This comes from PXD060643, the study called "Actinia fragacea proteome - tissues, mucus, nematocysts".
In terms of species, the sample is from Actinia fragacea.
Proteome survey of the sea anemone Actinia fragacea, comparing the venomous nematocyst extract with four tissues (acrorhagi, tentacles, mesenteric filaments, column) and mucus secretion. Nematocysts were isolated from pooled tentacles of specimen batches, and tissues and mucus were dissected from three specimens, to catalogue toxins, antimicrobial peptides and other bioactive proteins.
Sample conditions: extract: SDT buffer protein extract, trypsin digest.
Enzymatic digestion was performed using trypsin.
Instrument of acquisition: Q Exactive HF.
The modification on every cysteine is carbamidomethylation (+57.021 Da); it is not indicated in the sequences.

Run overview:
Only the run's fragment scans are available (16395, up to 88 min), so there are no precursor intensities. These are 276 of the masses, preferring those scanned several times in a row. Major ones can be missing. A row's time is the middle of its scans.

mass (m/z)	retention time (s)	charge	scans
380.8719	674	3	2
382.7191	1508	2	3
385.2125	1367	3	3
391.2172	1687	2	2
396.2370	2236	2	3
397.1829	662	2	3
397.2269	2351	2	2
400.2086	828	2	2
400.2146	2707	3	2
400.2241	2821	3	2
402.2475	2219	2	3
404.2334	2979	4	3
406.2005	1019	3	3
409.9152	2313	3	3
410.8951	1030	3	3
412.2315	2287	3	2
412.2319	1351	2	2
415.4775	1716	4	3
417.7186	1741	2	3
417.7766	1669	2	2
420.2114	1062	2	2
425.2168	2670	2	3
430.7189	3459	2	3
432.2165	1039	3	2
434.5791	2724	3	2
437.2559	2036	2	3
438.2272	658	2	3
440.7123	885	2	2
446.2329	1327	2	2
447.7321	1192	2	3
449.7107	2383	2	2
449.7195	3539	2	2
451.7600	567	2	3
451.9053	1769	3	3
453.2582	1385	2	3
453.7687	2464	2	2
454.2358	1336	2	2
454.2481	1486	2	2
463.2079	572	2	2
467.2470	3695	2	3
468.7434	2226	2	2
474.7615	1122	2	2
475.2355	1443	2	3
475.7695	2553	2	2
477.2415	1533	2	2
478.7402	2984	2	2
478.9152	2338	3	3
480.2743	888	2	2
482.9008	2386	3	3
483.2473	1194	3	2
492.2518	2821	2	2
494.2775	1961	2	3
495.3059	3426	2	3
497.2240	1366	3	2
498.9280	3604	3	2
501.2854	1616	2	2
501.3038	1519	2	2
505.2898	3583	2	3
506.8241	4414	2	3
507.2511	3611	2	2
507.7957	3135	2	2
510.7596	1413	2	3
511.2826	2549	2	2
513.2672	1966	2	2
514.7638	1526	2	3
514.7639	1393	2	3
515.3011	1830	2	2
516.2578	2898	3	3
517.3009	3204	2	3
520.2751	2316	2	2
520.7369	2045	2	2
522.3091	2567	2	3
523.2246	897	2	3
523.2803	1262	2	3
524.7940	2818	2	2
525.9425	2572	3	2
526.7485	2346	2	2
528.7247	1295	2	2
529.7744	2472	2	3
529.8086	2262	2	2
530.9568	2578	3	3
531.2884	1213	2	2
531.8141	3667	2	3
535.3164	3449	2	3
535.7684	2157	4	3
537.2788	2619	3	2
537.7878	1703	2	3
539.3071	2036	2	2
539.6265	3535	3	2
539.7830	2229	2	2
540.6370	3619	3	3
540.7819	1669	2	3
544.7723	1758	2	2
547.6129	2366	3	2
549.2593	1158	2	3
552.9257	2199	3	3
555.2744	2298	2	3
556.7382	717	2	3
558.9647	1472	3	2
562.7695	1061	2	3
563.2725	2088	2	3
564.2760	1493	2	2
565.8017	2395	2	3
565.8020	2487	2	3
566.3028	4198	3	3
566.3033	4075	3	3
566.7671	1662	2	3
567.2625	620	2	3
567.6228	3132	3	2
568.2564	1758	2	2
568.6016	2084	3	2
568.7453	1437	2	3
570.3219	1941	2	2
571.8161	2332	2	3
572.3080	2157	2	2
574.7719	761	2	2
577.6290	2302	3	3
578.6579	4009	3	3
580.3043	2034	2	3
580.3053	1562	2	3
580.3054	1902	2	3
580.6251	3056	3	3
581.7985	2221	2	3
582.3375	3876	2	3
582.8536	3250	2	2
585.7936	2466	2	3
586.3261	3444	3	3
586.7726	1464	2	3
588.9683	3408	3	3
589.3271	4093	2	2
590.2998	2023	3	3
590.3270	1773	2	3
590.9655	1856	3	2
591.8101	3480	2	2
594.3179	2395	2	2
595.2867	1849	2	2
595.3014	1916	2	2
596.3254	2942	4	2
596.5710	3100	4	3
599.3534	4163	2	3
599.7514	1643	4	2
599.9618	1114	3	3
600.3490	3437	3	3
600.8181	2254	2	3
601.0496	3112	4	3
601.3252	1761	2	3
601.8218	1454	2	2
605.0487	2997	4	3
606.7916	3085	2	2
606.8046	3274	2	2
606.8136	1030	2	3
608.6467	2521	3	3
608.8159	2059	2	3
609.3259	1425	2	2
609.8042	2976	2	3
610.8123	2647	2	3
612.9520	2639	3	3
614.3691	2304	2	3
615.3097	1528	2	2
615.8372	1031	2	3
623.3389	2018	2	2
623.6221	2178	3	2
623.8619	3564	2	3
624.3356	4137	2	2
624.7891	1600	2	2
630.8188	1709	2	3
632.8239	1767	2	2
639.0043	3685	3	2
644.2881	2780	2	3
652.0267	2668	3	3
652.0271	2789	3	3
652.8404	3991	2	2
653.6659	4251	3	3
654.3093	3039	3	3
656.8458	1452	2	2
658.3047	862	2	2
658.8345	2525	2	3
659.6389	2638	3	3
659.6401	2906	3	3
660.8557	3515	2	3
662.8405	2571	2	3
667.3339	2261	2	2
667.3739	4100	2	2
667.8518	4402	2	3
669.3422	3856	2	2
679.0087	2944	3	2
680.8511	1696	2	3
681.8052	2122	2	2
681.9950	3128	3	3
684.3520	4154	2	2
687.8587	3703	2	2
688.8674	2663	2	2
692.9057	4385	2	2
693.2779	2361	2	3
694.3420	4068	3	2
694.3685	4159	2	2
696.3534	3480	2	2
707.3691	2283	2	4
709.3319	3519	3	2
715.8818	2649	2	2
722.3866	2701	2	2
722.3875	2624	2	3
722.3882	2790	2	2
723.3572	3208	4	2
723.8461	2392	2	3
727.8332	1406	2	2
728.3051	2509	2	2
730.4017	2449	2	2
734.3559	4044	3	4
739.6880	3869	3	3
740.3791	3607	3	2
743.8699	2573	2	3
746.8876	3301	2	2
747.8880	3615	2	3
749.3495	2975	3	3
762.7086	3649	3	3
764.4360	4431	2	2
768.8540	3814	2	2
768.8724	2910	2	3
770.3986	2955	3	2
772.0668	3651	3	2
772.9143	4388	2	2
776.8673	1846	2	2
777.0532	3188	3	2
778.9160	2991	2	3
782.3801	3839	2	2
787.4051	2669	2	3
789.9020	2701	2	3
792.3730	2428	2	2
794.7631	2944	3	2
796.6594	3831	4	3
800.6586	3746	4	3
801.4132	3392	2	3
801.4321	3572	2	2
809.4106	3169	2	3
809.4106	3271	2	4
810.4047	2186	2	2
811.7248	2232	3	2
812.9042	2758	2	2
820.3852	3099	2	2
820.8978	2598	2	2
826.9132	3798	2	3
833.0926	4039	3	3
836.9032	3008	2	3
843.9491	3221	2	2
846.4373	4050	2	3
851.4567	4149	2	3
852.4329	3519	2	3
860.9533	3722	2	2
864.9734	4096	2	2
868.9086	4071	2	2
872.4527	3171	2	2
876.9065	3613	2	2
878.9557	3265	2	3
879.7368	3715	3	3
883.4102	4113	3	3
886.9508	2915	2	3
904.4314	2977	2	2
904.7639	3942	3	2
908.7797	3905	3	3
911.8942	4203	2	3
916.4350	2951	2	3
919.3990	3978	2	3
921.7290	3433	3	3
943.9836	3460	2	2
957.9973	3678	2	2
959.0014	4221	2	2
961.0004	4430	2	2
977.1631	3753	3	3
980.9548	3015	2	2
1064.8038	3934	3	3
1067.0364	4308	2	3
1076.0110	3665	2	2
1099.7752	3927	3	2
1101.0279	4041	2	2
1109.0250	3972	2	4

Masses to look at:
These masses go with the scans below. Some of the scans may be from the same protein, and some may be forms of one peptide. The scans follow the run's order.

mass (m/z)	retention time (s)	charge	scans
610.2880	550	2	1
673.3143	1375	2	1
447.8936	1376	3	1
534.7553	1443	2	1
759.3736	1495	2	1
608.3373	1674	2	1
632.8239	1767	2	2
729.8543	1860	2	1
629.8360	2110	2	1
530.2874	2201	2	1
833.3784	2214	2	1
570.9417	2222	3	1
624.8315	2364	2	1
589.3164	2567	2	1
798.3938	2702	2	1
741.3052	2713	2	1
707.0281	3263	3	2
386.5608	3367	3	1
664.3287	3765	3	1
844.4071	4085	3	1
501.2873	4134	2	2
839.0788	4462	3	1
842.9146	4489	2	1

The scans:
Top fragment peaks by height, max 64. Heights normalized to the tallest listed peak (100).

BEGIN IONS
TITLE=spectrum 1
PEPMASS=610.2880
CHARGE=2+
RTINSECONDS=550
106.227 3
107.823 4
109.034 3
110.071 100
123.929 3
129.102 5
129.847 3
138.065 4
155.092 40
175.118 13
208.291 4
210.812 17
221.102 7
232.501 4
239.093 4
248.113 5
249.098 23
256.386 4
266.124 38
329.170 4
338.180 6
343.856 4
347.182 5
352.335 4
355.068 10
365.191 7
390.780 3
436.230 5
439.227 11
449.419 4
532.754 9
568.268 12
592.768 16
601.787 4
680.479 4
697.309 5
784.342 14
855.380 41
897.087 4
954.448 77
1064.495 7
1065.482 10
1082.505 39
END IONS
Annotated peaks:
  175.118 y1+ +R
  338.180 y2+ +Y
  439.227 y3+ +T
  568.268 y4+ +E
  697.309 y5+ +E
  784.342 y6+ +S
  855.380 y7+ +A
  954.448 y8+ +V
  1082.505 y9+ +Q
  266.124 b2+ +HQ
  365.191 b3+ +V
  436.230 b4+ +A
  1064.495 y9-H2O+
  1065.482 y9-NH3+
  532.754 y9-H2O++
  248.113 b2-H2O+
  249.098 b2-NH3+
  347.182 b3-H2O+
  110.071 H immonium
Best candidate: HQVASEETYR (0.99)
Protein: Spectrin beta chain (LOC116290061, A0A6P8HCV3, Actinia tenebrosa)

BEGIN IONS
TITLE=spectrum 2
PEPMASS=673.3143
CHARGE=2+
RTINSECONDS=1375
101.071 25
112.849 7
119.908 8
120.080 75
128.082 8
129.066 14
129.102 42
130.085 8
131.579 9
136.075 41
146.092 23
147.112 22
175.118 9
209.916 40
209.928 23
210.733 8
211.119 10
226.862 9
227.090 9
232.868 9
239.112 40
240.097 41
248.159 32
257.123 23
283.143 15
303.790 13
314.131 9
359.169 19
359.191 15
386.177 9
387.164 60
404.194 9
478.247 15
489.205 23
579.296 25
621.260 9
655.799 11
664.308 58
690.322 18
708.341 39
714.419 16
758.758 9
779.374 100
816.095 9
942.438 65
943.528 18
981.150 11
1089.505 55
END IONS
Annotated peaks:
  147.112 y1+ +K
  248.159 y2+ +T
  478.247 y4+ +TE
  579.296 y5+ +T
  708.341 y6+ +E
  779.374 y7+ +A
  942.438 y8+ +Y
  1089.505 y9+ +F
  257.123 b2+ +QQ
  404.194 b3+ +F
  129.102 y1-H2O+
  130.085 y1-NH3+
  359.191 y3-H2O+
  690.322 y6-H2O+
  239.112 b2-H2O+
  240.097 b2-NH3+
  386.177 b3-H2O+
  387.164 b3-NH3+
  621.260 b5-NH3+
  101.071 a1+
  664.308 prec-H2O++
  120.080 F immonium
  136.075 Y immonium
Best candidate: QQFYAETTETK (0.99)
Protein: Spectrin beta chain (LOC116290061, A0A6P8HCV3, Actinia tenebrosa)

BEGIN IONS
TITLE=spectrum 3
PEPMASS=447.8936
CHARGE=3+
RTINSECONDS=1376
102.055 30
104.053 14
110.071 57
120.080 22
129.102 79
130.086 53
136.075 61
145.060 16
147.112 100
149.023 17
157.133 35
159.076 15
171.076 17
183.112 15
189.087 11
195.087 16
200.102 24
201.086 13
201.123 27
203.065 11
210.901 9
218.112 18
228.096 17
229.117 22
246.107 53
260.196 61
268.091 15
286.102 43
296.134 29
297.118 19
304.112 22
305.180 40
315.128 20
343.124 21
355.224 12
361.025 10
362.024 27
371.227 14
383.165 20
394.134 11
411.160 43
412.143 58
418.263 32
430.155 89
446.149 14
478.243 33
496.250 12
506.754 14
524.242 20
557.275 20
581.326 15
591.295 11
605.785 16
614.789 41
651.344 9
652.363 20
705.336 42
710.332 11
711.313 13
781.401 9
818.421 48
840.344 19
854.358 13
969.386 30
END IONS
Annotated peaks:
  147.112 y1+ +K
  260.196 y2+ +I
  591.295 y5+ +SDE
  705.336 y6+ +N
  818.421 y7+ +I
  478.243 y8++ +H
  506.754 y9++ +G
  557.275 y10++ +T
  614.789 y11++ +D
  229.117 b2+ +ID
  524.242 b5+ +TGH
  129.102 y1-H2O+
  130.086 y1-NH3+
  371.227 y3-H2O+
  605.785 y11-H2O++
  201.123 a2+
  496.250 a5+
  296.134 TGH internal
  411.160 DTGH internal
  446.149 NSDE internal
  102.055 E immonium
  110.071 H immonium
Best candidate: IDTGHINSDEIK (0.99)
Protein: Spectrin beta chain (LOC116290061, A0A6P8HCV3, Actinia tenebrosa)

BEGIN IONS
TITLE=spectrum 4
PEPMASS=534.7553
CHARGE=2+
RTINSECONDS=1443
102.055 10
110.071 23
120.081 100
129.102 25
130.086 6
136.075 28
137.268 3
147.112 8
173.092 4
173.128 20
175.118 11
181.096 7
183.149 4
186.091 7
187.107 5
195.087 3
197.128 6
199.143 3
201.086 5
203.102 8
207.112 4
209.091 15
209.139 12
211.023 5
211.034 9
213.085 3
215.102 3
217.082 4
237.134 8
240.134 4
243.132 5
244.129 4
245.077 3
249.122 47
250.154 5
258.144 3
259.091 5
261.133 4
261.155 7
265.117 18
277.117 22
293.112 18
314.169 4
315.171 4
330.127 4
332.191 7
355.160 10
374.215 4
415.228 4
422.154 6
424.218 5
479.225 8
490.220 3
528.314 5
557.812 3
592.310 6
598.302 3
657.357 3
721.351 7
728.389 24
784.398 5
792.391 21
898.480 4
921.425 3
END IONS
Annotated peaks:
  147.112 y1+ +K
  261.155 y2+ +N
  332.191 y3+ +A
  479.225 y4+ +M[Oxidation]
  592.310 y5+ +L
  721.351 y6+ +E
  792.391 y7+ +A
  921.425 y8+ +E
  277.117 b2+ +FE
  129.102 y1-H2O+
  130.086 y1-NH3+
  244.129 y2-NH3+
  415.228 y4-CH4SO+
  528.314 y5-CH4SO+
  657.357 y6-CH4SO+
  728.389 y7-CH4SO+
  249.122 a2+
  314.169 AEL internal
  330.127 EAE internal
  102.055 E immonium
  120.081 F immonium
Best candidate: FEAELM[Oxidation]ANK (0.99)
Protein: Spectrin beta chain (LOC116290061, A0A6P8HCV3, Actinia tenebrosa)

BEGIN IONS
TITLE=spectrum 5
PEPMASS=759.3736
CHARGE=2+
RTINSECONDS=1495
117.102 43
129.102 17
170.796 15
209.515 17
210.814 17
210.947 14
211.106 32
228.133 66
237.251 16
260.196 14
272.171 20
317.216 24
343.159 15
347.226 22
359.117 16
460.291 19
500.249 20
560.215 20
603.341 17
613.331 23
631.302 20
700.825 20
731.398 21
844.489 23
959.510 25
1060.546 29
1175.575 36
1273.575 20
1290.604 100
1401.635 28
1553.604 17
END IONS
Annotated peaks:
  260.196 y2+ +LK
  347.226 y3+ +S
  603.341 y5+ +QQ
  731.398 y6+ +Q
  844.489 y7+ +L
  959.510 y8+ +D
  1060.546 y9+ +T
  1175.575 y10+ +D
  1290.604 y11+ +D
  228.133 b2+ +VQ
  343.159 b3+ +D
  129.102 y1-H2O+
  1273.575 y11-NH3+
  1401.635 y12-NH3+
  700.825 y12-H2O++
  211.106 b2-NH3+
  359.117 QDD internal
Best candidate: VQDDTDLQQQSLK (0.99)
Protein: Spectrin beta chain (LOC116290061, A0A6P8HCV3, Actinia tenebrosa)

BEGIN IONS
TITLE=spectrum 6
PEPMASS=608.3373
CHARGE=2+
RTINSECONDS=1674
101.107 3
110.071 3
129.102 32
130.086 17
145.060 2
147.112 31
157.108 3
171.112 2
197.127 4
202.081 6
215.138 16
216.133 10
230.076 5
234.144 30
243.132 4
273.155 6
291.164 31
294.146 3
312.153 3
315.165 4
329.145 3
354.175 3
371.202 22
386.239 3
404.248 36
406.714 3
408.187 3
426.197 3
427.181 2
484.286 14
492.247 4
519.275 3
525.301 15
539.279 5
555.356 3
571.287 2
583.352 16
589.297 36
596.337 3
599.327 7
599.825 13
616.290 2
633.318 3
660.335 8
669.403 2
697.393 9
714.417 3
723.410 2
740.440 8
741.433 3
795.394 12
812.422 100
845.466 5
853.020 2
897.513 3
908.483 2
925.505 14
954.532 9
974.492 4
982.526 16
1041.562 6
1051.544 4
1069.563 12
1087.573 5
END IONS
Annotated peaks:
  147.112 y1+ +K
  234.144 y2+ +S
  291.164 y3+ +G
  404.248 y4+ +L
  519.275 y5+ +D
  633.318 y6+ +N
  845.466 y8+ +LV
  371.202 b3+ +RVD
  484.286 b4+ +L
  583.352 b5+ +V
  697.393 b6+ +N
  812.422 b7+ +D
  406.714 b7++
  925.505 b8+ +L
  982.526 b9+ +G
  1069.563 b10+ +S
  129.102 y1-H2O+
  130.086 y1-NH3+
  216.133 y2-H2O+
  273.155 y3-H2O+
  386.239 y4-H2O+
  616.290 y6-NH3+
  354.175 b3-NH3+
  795.394 b7-NH3+
  908.483 b8-NH3+
  1051.544 b10-H2O+
  555.356 a5+
  669.403 a6+
  897.513 a8+
  954.532 a9+
  1041.562 a10+
  599.327 prec-H2O++
  599.825 prec-NH3++
  145.060 GS internal
  171.112 LG internal
  202.081 ND-CO internal
  230.076 ND internal
  329.145 VND internal
  101.107 K immonium
Best candidate: RVDLVNDLGSK (0.99)
Protein: Spectrin beta chain (LOC116290061, A0A6P8HCV3, Actinia tenebrosa)

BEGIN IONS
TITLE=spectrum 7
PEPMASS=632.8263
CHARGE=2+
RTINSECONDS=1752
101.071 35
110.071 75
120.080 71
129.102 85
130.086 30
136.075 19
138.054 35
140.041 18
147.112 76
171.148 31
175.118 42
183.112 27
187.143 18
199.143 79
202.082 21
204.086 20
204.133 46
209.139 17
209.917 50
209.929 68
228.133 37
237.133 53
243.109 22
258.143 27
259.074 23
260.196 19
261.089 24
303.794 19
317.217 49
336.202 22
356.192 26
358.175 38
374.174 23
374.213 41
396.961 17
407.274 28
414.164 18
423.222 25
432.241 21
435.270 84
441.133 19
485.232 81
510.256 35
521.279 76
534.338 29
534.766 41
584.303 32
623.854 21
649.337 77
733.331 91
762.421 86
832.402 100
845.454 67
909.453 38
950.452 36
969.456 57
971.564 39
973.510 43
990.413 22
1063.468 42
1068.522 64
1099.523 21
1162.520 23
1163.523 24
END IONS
Annotated peaks:
  175.118 y1+ +R
  374.213 y3+ +AQ
  521.279 y4+ +F
  649.337 y5+ +Q
  762.421 y6+ +I
  909.453 y7+ +M[Oxidation]
  228.133 b2+ +IN
  356.192 b3+ +Q
  845.454 y7-CH4SO+
  973.510 y8-CH4SO+
  101.071 Q immonium
  120.080 F immonium
Best candidate: INQM[Oxidation]IQFAQR (0.99)
Protein: Spectrin beta chain (LOC116290061, A0A6P8HCV3, Actinia tenebrosa)

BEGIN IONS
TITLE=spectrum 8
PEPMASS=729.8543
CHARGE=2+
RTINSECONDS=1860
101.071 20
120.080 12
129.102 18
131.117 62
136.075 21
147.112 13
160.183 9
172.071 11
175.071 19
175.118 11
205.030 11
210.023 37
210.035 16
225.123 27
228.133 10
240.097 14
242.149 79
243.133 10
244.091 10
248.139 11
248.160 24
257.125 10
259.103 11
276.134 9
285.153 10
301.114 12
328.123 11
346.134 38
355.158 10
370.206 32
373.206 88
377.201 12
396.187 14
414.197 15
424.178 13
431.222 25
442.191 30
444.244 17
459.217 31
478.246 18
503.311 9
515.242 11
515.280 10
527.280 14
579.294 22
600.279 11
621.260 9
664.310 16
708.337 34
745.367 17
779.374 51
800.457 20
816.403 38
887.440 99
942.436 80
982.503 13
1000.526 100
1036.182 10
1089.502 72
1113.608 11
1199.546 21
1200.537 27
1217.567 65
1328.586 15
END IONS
Relative to scan 2, this peptide measures about 113.08 Da heavier. Shared peaks include that scan's y1+, y2+, y4+, y5+, y6+, y7+, y8+ and y9+. Shifted by that mass: that scan's b2+ to 370.206 (b3+ here).
Annotated peaks:
  147.112 y1+ +K
  248.160 y2+ +T
  377.201 y3+ +E
  478.246 y4+ +T
  579.294 y5+ +T
  708.337 y6+ +E
  779.374 y7+ +A
  942.436 y8+ +Y
  1089.502 y9+ +F
  1217.567 y10+ +Q
  242.149 b2+ +LQ
  370.206 b3+ +Q
  129.102 y1-H2O+
  1199.546 y10-H2O+
  1200.537 y10-NH3+
  600.279 y10-H2O++
  1328.586 y11-NH3+
  664.310 y11-H2O++
  225.123 b2-NH3+
  248.139 QF-CO internal
  257.125 QQ internal
  276.134 QF internal
  101.071 Q immonium
  120.080 F immonium
  136.075 Y immonium
Best candidate: LQQFYAETTETK (0.90)
Protein: Spectrin beta chain (LOC116290061, A0A6P8HCV3, Actinia tenebrosa)

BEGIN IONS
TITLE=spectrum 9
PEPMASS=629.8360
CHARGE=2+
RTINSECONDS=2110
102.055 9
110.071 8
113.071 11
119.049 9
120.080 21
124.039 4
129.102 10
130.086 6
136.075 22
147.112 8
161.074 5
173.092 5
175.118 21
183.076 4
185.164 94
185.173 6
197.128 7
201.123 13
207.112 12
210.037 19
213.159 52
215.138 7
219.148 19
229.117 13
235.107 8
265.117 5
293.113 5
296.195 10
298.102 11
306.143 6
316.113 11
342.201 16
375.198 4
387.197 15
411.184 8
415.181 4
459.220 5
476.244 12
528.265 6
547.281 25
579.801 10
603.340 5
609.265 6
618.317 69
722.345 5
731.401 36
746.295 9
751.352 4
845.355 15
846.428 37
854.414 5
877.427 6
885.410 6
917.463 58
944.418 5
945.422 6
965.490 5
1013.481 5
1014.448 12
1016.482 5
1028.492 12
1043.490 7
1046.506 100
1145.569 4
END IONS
Annotated peaks:
  175.118 y1+ +R
  375.198 y3+ +AE
  476.244 y4+ +T
  547.281 y5+ +A
  618.317 y6+ +A
  731.401 y7+ +I
  846.428 y8+ +D
  917.463 y9+ +A
  1046.506 y10+ +E
  1145.569 y11+ +V
  213.159 b2+ +LV
  342.201 b3+ +E
  528.265 b5+ +AD
  459.220 y4-NH3+
  1028.492 y10-H2O+
  185.164 a2+
  173.092 AT internal
  201.123 VE-CO internal
  229.117 VE internal
  298.102 EAD-H2O internal
  316.113 EAD internal
  415.181 VEAD internal
  102.055 E immonium
Best candidate: LVEADIAATAER (0.99)
Protein: Spectrin beta chain (LOC116290061, A0A6P8HCV3, Actinia tenebrosa)

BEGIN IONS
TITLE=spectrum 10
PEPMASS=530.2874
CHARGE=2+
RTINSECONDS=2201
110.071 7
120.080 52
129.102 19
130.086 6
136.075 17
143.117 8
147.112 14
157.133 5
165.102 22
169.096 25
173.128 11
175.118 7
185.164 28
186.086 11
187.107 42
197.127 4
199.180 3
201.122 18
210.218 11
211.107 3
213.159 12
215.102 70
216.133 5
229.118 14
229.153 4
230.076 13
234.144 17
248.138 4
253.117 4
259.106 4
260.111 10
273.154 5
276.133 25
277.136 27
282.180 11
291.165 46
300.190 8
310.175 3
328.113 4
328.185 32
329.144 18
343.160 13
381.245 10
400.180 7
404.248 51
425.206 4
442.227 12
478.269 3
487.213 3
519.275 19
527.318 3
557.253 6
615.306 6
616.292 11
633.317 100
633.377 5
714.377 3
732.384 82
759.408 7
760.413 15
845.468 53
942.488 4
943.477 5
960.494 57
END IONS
Relative to scan 6, the neutral mass is about 156.10 Da lighter. The peaks in common include that scan's y1+, y2+, y3+, y4+, y5+, y6+ and y8+. Shifted by that mass: scan 6's b3+ to 215.102 (b2+ here), b4+ to 328.185 (b3+ here).
Annotated peaks:
  147.112 y1+ +K
  234.144 y2+ +S
  291.165 y3+ +G
  404.248 y4+ +L
  519.275 y5+ +D
  633.317 y6+ +N
  732.384 y7+ +V
  845.468 y8+ +L
  960.494 y9+ +D
  215.102 b2+ +VD
  328.185 b3+ +L
  129.102 y1-H2O+
  130.086 y1-NH3+
  216.133 y2-H2O+
  273.154 y3-H2O+
  615.306 y6-H2O+
  616.292 y6-NH3+
  714.377 y7-H2O+
  942.488 y9-H2O+
  943.477 y9-NH3+
  310.175 b3-H2O+
  187.107 a2+
  300.190 a3+
  185.164 LV-CO internal
  201.122 DL-CO internal
  213.159 LV internal
  229.118 DL internal
  230.076 ND internal
  329.144 VND internal
  343.160 NDL internal
  400.180 NDLG internal
  442.227 DLVN internal
Best candidate: VDLVNDLGSK (0.99)
Protein: Spectrin beta chain (LOC116290061, A0A6P8HCV3, Actinia tenebrosa)

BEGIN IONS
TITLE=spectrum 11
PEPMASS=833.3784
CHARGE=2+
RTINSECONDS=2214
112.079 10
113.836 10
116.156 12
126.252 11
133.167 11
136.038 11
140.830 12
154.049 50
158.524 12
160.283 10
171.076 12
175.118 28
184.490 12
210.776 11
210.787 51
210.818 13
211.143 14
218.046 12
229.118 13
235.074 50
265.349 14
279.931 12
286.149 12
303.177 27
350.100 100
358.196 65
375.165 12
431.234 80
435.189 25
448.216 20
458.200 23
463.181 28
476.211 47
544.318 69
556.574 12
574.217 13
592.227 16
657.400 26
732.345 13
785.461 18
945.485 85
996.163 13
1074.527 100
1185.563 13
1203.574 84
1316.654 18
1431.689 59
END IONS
Annotated peaks:
  175.118 y1+ +R
  303.177 y2+ +Q
  431.234 y3+ +Q
  544.318 y4+ +I
  657.400 y5+ +I
  785.461 y6+ +Q
  945.485 y7+ +C
  1074.527 y8+ +E
  1203.574 y9+ +E
  1316.654 y10+ +L
  1431.689 y11+ +D
  235.074 b2+ +SM[Oxidation]
  350.100 b3+ +D
  463.181 b4+ +L
  592.227 b5+ +E
  286.149 y2-NH3+
  1185.563 y9-H2O+
  171.076 b2-CH4SO+
  574.217 b5-H2O+
  435.189 a4+
  229.118 DL internal
Best candidate: SM[Oxidation]DLEECQIIQQR (0.99)
Protein: Spectrin beta chain (LOC116290061, A0A6P8HCV3, Actinia tenebrosa)

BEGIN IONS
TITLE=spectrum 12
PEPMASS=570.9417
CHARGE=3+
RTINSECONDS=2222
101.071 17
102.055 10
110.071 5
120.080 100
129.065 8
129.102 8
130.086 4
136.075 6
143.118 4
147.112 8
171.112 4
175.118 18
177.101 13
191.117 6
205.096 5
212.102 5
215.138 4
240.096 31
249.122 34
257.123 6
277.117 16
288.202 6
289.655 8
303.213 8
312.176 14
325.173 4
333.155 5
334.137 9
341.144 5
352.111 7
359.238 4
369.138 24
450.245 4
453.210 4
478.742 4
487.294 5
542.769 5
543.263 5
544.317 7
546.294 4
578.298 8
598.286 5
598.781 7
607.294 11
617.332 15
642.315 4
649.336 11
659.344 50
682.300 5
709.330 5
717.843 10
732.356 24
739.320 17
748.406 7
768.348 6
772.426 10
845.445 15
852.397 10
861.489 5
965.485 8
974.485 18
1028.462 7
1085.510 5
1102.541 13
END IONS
Annotated peaks:
  175.118 y1+ +R
  303.213 y2+ +K
  546.294 y4+ +NE
  617.332 y5+ +A
  732.356 y6+ +D
  845.445 y7+ +L
  974.485 y8+ +E
  1102.541 y9+ +Q
  717.843 y12++ +GFQ
  277.117 b2+ +FE
  334.137 b3+ +G
  478.742 y8-H2O++
  1085.510 y9-NH3+
  542.769 y9-H2O++
  543.263 y9-NH3++
  607.294 y10-NH3++
  709.330 y12-NH3++
  249.122 a2+
  177.101 GF-CO internal
  205.096 GF internal
  257.123 QQ internal
  333.155 GFQ internal
  101.071 Q immonium
  102.055 E immonium
  120.080 F immonium
Best candidate: FEGFQQELDANEKR (0.99)
Protein: Spectrin beta chain (LOC116290061, A0A6P8HCV3, Actinia tenebrosa)

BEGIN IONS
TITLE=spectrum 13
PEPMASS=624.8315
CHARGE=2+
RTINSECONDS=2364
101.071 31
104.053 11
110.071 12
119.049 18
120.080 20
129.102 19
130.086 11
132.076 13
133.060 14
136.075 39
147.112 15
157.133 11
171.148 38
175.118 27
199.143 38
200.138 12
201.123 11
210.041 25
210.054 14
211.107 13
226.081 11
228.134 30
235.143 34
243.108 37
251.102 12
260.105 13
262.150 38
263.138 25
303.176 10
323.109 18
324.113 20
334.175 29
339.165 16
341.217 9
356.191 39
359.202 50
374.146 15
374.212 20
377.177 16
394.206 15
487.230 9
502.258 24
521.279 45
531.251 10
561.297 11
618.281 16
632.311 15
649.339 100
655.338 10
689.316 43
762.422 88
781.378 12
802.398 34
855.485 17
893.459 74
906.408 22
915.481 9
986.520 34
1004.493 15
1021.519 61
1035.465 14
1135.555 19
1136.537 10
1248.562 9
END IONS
Relative to scan 7, this peptide measures about 15.99 Da lighter. The peaks in common include that scan's b2+, b3+, y1+, y3+, y4+, y5+ and y6+. Shifted by that mass: scan 7's y7+ to 893.459.
Annotated peaks:
  175.118 y1+ +R
  303.176 y2+ +Q
  374.212 y3+ +A
  521.279 y4+ +F
  649.339 y5+ +Q
  762.422 y6+ +I
  893.459 y7+ +M
  1021.519 y8+ +Q
  1135.555 y9+ +N
  228.134 b2+ +IN
  356.191 b3+ +Q
  487.230 b4+ +M
  632.311 y5-NH3+
  1004.493 y8-NH3+
  211.107 b2-NH3+
  339.165 b3-NH3+
  200.138 a2+
  243.108 NQ internal
  260.105 QM internal
  374.146 NQM internal
  101.071 Q immonium
  104.053 M immonium
  120.080 F immonium
Best candidate: INQMIQFAQR (0.99)
Protein: Spectrin beta chain (LOC116290061, A0A6P8HCV3, Actinia tenebrosa)

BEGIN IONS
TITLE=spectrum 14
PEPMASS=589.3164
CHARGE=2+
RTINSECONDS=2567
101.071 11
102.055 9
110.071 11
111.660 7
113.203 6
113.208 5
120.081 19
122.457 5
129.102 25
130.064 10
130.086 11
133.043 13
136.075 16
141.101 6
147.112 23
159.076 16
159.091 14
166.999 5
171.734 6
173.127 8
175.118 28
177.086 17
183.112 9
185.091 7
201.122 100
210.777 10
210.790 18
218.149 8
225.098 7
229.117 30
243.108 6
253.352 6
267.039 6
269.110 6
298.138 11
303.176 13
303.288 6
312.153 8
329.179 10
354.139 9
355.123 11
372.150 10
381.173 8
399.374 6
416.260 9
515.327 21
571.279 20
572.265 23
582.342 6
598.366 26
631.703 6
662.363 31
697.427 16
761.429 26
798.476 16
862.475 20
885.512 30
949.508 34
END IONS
Annotated peaks:
  175.118 y1+ +R
  303.176 y2+ +Q
  416.260 y3+ +L
  515.327 y4+ +V
  662.363 y5+ +M[Oxidation]
  761.429 y6+ +V
  862.475 y7+ +T
  949.508 y8+ +S
  229.117 b2+ +DL
  598.366 y5-CH4SO+
  697.427 y6-CH4SO+
  798.476 y7-CH4SO+
  885.512 y8-CH4SO+
  298.138 b3-H2O+
  201.122 a2+
  101.071 Q immonium
Best candidate: DLSTVM[Oxidation]VLQR (0.99)
Protein: Spectrin beta chain (LOC116290061, A0A6P8HCV3, Actinia tenebrosa)

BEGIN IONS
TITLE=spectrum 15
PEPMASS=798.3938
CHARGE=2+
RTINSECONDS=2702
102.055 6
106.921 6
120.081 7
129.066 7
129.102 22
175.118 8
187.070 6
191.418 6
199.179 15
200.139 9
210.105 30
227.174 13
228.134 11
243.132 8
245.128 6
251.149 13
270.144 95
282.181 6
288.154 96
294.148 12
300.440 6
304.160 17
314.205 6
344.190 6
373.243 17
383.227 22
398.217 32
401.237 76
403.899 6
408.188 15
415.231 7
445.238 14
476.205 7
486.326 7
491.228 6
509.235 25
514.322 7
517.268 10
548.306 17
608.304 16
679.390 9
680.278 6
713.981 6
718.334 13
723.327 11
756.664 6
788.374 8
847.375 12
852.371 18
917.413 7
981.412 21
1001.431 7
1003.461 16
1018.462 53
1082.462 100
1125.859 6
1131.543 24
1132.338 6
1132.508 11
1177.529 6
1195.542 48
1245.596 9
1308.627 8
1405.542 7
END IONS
Annotated peaks:
  294.148 y2+ +M[Oxidation]K
  408.188 y3+ +N
  509.235 y4+ +T
  608.304 y5+ +V
  723.327 y6+ +D
  852.371 y7+ +E
  981.412 y8+ +E
  1082.462 y9+ +T
  1195.542 y10+ +I
  1308.627 y11+ +L
  288.154 b3+ +SSL
  401.237 b4+ +L
  514.322 b5+ +I
  129.102 y1-H2O+
  344.190 y3-CH4SO+
  445.238 y4-CH4SO+
  491.228 y4-H2O+
  788.374 y7-CH4SO+
  917.413 y8-CH4SO+
  1018.462 y9-CH4SO+
  1131.543 y10-CH4SO+
  1177.529 y10-H2O+
  270.144 b3-H2O+
  383.227 b4-H2O+
  373.243 a4+
  486.326 a5+
  199.179 LL-CO internal
  227.174 LL internal
  314.205 SLL internal
  102.055 E immonium
Best candidate: SSLLITEEDVTNM[Oxidation]K (0.99)
Protein: Spectrin beta chain (LOC116290061, A0A6P8HCV3, Actinia tenebrosa)

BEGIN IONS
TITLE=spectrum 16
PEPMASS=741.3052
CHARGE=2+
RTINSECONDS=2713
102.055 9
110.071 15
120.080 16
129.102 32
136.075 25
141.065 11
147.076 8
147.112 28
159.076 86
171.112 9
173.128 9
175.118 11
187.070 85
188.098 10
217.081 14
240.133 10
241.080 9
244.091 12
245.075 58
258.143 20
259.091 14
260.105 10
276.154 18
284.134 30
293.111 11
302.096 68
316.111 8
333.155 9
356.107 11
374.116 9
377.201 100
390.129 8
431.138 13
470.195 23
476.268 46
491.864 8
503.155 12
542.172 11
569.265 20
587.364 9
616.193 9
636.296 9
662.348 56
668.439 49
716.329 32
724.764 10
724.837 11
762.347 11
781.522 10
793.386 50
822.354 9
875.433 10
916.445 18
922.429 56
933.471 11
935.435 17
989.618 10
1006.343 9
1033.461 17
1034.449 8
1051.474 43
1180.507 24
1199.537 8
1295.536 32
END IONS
Annotated peaks:
  147.112 y1+ +K
  276.154 y2+ +E
  377.201 y3+ +T
  476.268 y4+ +V
  662.348 y5+ +W
  793.386 y6+ +M
  922.429 y7+ +E
  1051.474 y8+ +E
  1180.507 y9+ +E
  1295.536 y10+ +D
  187.070 b2+ +DA
  302.096 b3+ +D
  431.138 b4+ +E
  1006.343 b8+
  129.102 y1-H2O+
  258.143 y2-H2O+
  1033.461 y8-H2O+
  1034.449 y8-NH3+
  542.172 b5-H2O+
  159.076 a2+
  217.081 DE-CO internal
  241.080 EE-H2O internal
  245.075 DE internal
  259.091 EE internal
  316.111 ADE internal
  356.107 DEE-H2O internal
  374.116 DEE internal
  390.129 EEM internal
  503.155 DEEE internal
  102.055 E immonium
Best candidate: DADEEEMWVTEK (0.90)
Protein: Spectrin beta chain (LOC116290061, A0A6P8HCV3, Actinia tenebrosa)

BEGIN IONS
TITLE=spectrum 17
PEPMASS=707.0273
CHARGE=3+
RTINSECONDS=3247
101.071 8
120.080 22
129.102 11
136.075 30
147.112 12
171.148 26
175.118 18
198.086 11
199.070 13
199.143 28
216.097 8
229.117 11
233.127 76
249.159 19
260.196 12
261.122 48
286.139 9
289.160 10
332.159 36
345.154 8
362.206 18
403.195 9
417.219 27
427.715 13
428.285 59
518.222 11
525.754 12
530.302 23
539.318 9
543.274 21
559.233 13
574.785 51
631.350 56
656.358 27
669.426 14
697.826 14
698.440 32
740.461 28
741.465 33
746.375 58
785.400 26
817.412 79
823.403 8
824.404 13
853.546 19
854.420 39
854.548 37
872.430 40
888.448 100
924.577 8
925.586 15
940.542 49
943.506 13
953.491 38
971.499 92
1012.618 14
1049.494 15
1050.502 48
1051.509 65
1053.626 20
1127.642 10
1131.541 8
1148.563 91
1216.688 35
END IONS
Annotated peaks:
  175.118 y1+ +R
  289.160 y2+ +N
  417.219 y3+ +Q
  530.302 y4+ +I
  631.350 y5+ +T
  746.375 y6+ +D
  817.412 y7+ +A
  888.448 y8+ +A
  1051.509 y9+ +Y
  1148.563 y10+ +P
  574.785 y10++
  543.274 b5+
  656.358 b6+ +L
  785.400 b7+ +E
  872.430 b8+ +S
  971.499 b9+ +V
  1131.541 y10-NH3+
  854.420 b8-H2O+
  427.715 b8-H2O++
  953.491 b9-H2O+
  943.506 a9+
  229.117 DL internal
  233.127 PY-CO internal
  261.122 PY internal
  332.159 PYA internal
  403.195 PYAA internal
  518.222 PYAAD internal
  101.071 Q immonium
  136.075 Y immonium
Best candidate: KGEDLLESVPYAADTIQNR (0.99)
Protein: Spectrin beta chain (LOC116290061, A0A6P8HCV3, Actinia tenebrosa)
Likely also present: VVYLNQPIEVLK, charge 2, m/z 707.92; its peaks: y1+ 147.112, b2+ 199.143, y2+ 260.196, b3+ 362.206, y6+ 698.440, y8+ 940.542, y9+ 1053.626, y10+ 1216.688

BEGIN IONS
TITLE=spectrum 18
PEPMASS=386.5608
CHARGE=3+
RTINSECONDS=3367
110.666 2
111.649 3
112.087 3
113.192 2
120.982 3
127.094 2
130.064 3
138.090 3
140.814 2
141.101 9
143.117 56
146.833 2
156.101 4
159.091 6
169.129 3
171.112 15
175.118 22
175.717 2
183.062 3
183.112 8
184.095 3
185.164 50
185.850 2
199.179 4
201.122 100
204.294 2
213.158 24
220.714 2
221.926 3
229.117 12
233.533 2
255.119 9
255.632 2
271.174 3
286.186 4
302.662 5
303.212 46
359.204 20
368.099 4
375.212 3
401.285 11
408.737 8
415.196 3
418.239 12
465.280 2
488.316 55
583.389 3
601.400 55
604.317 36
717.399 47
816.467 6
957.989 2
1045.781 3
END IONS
Annotated peaks:
  175.118 y1+ +R
  303.212 y2+ +K
  418.239 y3+ +D
  604.317 y4+ +W
  302.662 y4++
  717.399 y5+ +L
  359.204 y5++
  816.467 y6+ +V
  408.737 y6++
  465.280 y7++ +L
  229.117 b2+ +DL
  286.186 y2-NH3+
  201.122 a2+
  185.164 LV-CO internal
  213.158 LV internal
  415.196 LWD internal
  112.087 R-NH3 immonium
  159.091 W immonium
Best candidate: DLLVLWDKR (0.99)
Protein: Spectrin beta chain (LOC116290061, A0A6P8HCV3, Actinia tenebrosa)

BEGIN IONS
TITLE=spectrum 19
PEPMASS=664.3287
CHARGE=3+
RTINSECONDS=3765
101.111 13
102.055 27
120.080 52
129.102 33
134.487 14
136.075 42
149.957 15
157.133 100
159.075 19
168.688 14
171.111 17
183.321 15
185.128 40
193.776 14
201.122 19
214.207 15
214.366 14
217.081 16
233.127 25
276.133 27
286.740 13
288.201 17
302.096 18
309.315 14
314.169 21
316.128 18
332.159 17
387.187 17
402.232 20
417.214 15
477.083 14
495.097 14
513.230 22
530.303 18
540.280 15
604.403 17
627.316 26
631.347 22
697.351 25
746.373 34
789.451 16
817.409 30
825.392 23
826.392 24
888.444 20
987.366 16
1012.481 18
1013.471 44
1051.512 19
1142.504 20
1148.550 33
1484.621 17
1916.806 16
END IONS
Compared with scan 17, the neutral mass is about 128.10 Da lighter. The peaks in common include scan 17's y3+, y4+, y5+, y6+, y7+, y8+, y9+ and y10+.
Annotated peaks:
  417.214 y3+ +QNR
  530.303 y4+ +I
  631.347 y5+ +T
  746.373 y6+ +D
  817.409 y7+ +A
  888.444 y8+ +A
  1051.512 y9+ +Y
  1148.550 y10+ +P
  302.096 b3+ +GED
  825.392 b8-H2O+
  159.075 a2+
  332.159 PYA internal
  102.055 E immonium
  136.075 Y immonium
  826.392 b8-H2O+ iso1
Best candidate: GEDLLESVPYAADTIQNR (0.99)
Protein: Spectrin beta chain (LOC116290061, A0A6P8HCV3, Actinia tenebrosa)

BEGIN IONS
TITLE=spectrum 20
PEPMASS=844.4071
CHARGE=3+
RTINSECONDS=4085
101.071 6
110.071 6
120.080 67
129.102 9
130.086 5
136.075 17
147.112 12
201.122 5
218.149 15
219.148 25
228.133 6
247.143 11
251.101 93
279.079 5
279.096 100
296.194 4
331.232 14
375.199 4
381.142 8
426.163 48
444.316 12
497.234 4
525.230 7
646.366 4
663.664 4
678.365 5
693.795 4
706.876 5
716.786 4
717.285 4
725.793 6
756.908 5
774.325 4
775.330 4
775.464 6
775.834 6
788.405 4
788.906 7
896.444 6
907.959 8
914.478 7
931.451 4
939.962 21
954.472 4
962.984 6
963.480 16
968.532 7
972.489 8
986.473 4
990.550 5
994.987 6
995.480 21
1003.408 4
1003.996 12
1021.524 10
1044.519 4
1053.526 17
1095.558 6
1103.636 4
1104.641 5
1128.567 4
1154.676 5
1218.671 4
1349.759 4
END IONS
Annotated peaks:
  147.112 y1+ +K
  218.149 y2+ +A
  331.232 y3+ +L
  444.316 y4+ +L
  775.464 y7+ +AM[Oxidation]I
  990.550 y9+ +NT
  1103.636 y10+ +L
  1218.671 y11+ +D
  678.365 y12++ +H
  706.876 y13++ +G
  788.405 y14++ +Y
  896.444 y16++ +TD
  939.962 y17++ +S
  1003.996 y18++ +Q
  1053.526 y19++ +V
  279.096 b2+ +DY
  426.163 b3+ +F
  525.230 b4+ +V
  129.102 y1-H2O+
  130.086 y1-NH3+
  201.122 y2-NH3+
  1154.676 y11-CH4SO+
  646.366 y12-CH4SO++
  907.959 y17-CH4SO++
  931.451 y17-NH3++
  994.987 y18-H2O++
  995.480 y18-NH3++
  1021.524 y19-CH4SO++
  1044.519 y19-H2O++
  251.101 a2+
  497.234 a4+
  219.148 FV-CO internal
  228.133 VQ internal
  247.143 FV internal
  375.199 FVQ internal
  101.071 Q immonium
  110.071 H immonium
  120.080 F immonium
  136.075 Y immonium
  1104.641 y10+ iso1
Best candidate: DYFVQSTDYGHDLNTAM[Oxidation]ILLAK (0.99)
Protein: Spectrin beta chain (LOC116290061, A0A6P8HCV3, Actinia tenebrosa)

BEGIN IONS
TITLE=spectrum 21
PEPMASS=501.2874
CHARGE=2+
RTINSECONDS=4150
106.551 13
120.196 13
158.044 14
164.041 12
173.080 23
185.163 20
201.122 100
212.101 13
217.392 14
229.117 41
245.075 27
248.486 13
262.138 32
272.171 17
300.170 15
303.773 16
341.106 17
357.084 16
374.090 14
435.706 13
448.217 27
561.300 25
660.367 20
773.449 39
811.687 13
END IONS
Against scan 18, the neutral mass is about 156.10 Da lighter. Recurring here: that scan's b2+. Moved by the same mass: that scan's y3+ to 262.138 (y2+ here), y4+ to 448.217 (y3+ here), y5+ to 561.300 (y4+ here), y6+ to 660.367 (y5+ here).
Annotated peaks:
  262.138 y2+ +DK
  448.217 y3+ +W
  561.300 y4+ +L
  660.367 y5+ +V
  773.449 y6+ +L
  229.117 b2+ +DL
  201.122 a2+
  300.170 LW internal
Best candidate: DLLVLWDK (0.99)
Protein: Spectrin beta chain (LOC116290061, A0A6P8HCV3, Actinia tenebrosa)

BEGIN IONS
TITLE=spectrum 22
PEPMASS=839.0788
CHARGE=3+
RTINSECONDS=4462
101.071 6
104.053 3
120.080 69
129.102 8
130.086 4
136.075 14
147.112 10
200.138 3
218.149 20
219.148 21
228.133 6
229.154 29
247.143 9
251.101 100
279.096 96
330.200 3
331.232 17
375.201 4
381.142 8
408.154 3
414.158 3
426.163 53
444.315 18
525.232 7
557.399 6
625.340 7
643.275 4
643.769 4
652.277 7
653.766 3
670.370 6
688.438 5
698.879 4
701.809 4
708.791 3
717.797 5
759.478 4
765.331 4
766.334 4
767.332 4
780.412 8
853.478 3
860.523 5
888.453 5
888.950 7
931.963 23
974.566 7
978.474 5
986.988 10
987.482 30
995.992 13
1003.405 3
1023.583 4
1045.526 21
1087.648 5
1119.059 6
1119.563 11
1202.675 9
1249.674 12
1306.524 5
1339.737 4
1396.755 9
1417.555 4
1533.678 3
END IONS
Relative to scan 20, the neutral mass is about 15.98 Da lighter. The peaks in common include that scan's b2+, b3+, b4+, y1+, y2+, y3+ and y4+. Shifted by that mass, divided by the ion's charge: scan 20's y7+ to 759.478, y9+ to 974.566, y10+ to 1087.648, y11+ to 1202.675, y12++ to 670.370.
Annotated peaks:
  147.112 y1+ +K
  218.149 y2+ +A
  331.232 y3+ +L
  444.315 y4+ +L
  557.399 y5+ +I
  688.438 y6+ +M
  759.478 y7+ +A
  860.523 y8+ +T
  974.566 y9+ +N
  1087.648 y10+ +L
  1202.675 y11+ +D
  1339.737 y12+ +H
  670.370 y12++
  1396.755 y13+ +G
  698.879 y13++
  780.412 y14++ +Y
  888.453 y16++ +TD
  931.963 y17++ +S
  995.992 y18++ +Q
  1045.526 y19++ +V
  1119.059 y20++ +F
  279.096 b2+ +DY
  426.163 b3+ +F
  525.232 b4+ +V
  129.102 y1-H2O+
  130.086 y1-NH3+
  200.138 y2-H2O+
  986.988 y18-H2O++
  987.482 y18-NH3++
  408.154 b3-H2O+
  251.101 a2+
  219.148 FV-CO internal
  228.133 VQ internal
  247.143 FV internal
  375.201 FVQ internal
  101.071 Q immonium
  104.053 M immonium
  120.080 F immonium
  136.075 Y immonium
  888.950 y16++ iso1
  1119.563 y20++ iso1
Best candidate: DYFVQSTDYGHDLNTAMILLAK (0.99)
Protein: Spectrin beta chain (LOC116290061, A0A6P8HCV3, Actinia tenebrosa)

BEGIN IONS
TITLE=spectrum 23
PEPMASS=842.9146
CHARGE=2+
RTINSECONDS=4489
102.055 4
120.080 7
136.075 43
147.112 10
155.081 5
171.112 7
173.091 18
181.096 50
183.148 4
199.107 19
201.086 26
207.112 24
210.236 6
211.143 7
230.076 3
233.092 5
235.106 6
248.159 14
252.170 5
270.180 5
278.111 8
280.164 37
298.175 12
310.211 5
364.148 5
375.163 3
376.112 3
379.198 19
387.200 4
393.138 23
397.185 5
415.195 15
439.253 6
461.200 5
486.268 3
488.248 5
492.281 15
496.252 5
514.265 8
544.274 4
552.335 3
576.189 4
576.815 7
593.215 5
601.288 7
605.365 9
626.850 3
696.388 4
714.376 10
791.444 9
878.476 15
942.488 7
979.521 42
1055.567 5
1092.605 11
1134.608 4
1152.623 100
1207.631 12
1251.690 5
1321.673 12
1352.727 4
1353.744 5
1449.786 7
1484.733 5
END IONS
Annotated peaks:
  147.112 y1+ +K
  248.159 y2+ +T
  379.198 y3+ +M
  492.281 y4+ +L
  605.365 y5+ +L
  791.444 y6+ +W
  878.476 y7+ +S
  979.521 y8+ +T
  1092.605 y9+ +I
  1207.631 y10+ +D
  1321.673 y11+ +N
  1484.733 y12+ +Y
  201.086 b2+ +AE
  364.148 b3+ +Y
  593.215 b5+ +ND
  576.189 b5-NH3+
  173.091 a2+
  375.163 TSW internal
  387.200 SWL internal
  393.138 YND internal
  488.248 ITSW internal
  102.055 E immonium
  136.075 Y immonium
Best candidate: AEYNDITSWLLMTK (0.99)
Protein: Spectrin beta chain (LOC116290061, A0A6P8HCV3, Actinia tenebrosa)

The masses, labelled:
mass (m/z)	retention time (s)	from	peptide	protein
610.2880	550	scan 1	HQVASEETYR	Spectrin beta chain (A0A6P8HCV3)
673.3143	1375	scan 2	QQFYAETTETK	Spectrin beta chain (A0A6P8HCV3)
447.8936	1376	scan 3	IDTGHINSDEIK	Spectrin beta chain (A0A6P8HCV3)
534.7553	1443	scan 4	FEAELM[Oxidation]ANK	Spectrin beta chain (A0A6P8HCV3)
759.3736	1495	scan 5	VQDDTDLQQQSLK	Spectrin beta chain (A0A6P8HCV3)
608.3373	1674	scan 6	RVDLVNDLGSK	Spectrin beta chain (A0A6P8HCV3)
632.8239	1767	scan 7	INQM[Oxidation]IQFAQR	Spectrin beta chain (A0A6P8HCV3)
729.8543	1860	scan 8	LQQFYAETTETK	Spectrin beta chain (A0A6P8HCV3)
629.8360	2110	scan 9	LVEADIAATAER	Spectrin beta chain (A0A6P8HCV3)
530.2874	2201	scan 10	VDLVNDLGSK	Spectrin beta chain (A0A6P8HCV3)
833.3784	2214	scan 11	SM[Oxidation]DLEECQIIQQR	Spectrin beta chain (A0A6P8HCV3)
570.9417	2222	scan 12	FEGFQQELDANEKR	Spectrin beta chain (A0A6P8HCV3)
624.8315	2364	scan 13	INQMIQFAQR	Spectrin beta chain (A0A6P8HCV3)
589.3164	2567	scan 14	DLSTVM[Oxidation]VLQR	Spectrin beta chain (A0A6P8HCV3)
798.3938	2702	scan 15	SSLLITEEDVTNM[Oxidation]K	Spectrin beta chain (A0A6P8HCV3)
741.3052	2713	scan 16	DADEEEMWVTEK	Spectrin beta chain (A0A6P8HCV3)
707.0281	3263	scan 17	KGEDLLESVPYAADTIQNR	Spectrin beta chain (A0A6P8HCV3)
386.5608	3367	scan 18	DLLVLWDKR	Spectrin beta chain (A0A6P8HCV3)
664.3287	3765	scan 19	GEDLLESVPYAADTIQNR	Spectrin beta chain (A0A6P8HCV3)
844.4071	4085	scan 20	DYFVQSTDYGHDLNTAM[Oxidation]ILLAK	Spectrin beta chain (A0A6P8HCV3)
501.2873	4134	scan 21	DLLVLWDK	Spectrin beta chain (A0A6P8HCV3)
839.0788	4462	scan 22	DYFVQSTDYGHDLNTAMILLAK	Spectrin beta chain (A0A6P8HCV3)
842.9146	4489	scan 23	AEYNDITSWLLMTK	Spectrin beta chain (A0A6P8HCV3)

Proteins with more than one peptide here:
- Scans 1, 2, 3, 4, 5, 6, 7, 8, 9, 10, 11, 12, 13, 14, 15, 16, 17, 18, 19, 20, 21, 22 and 23: 21 peptides of Spectrin beta chain (LOC116290061, A0A6P8HCV3, Actinia tenebrosa). These scans cover residues 609-620, 684-717, 738-756, 789-802, 919-955, 957-968, 998-1009, 1016-1039, 1174-1186, 1198-1206, 1270-1279, 1340-1349 and 1364-1372 of its 2363 residues.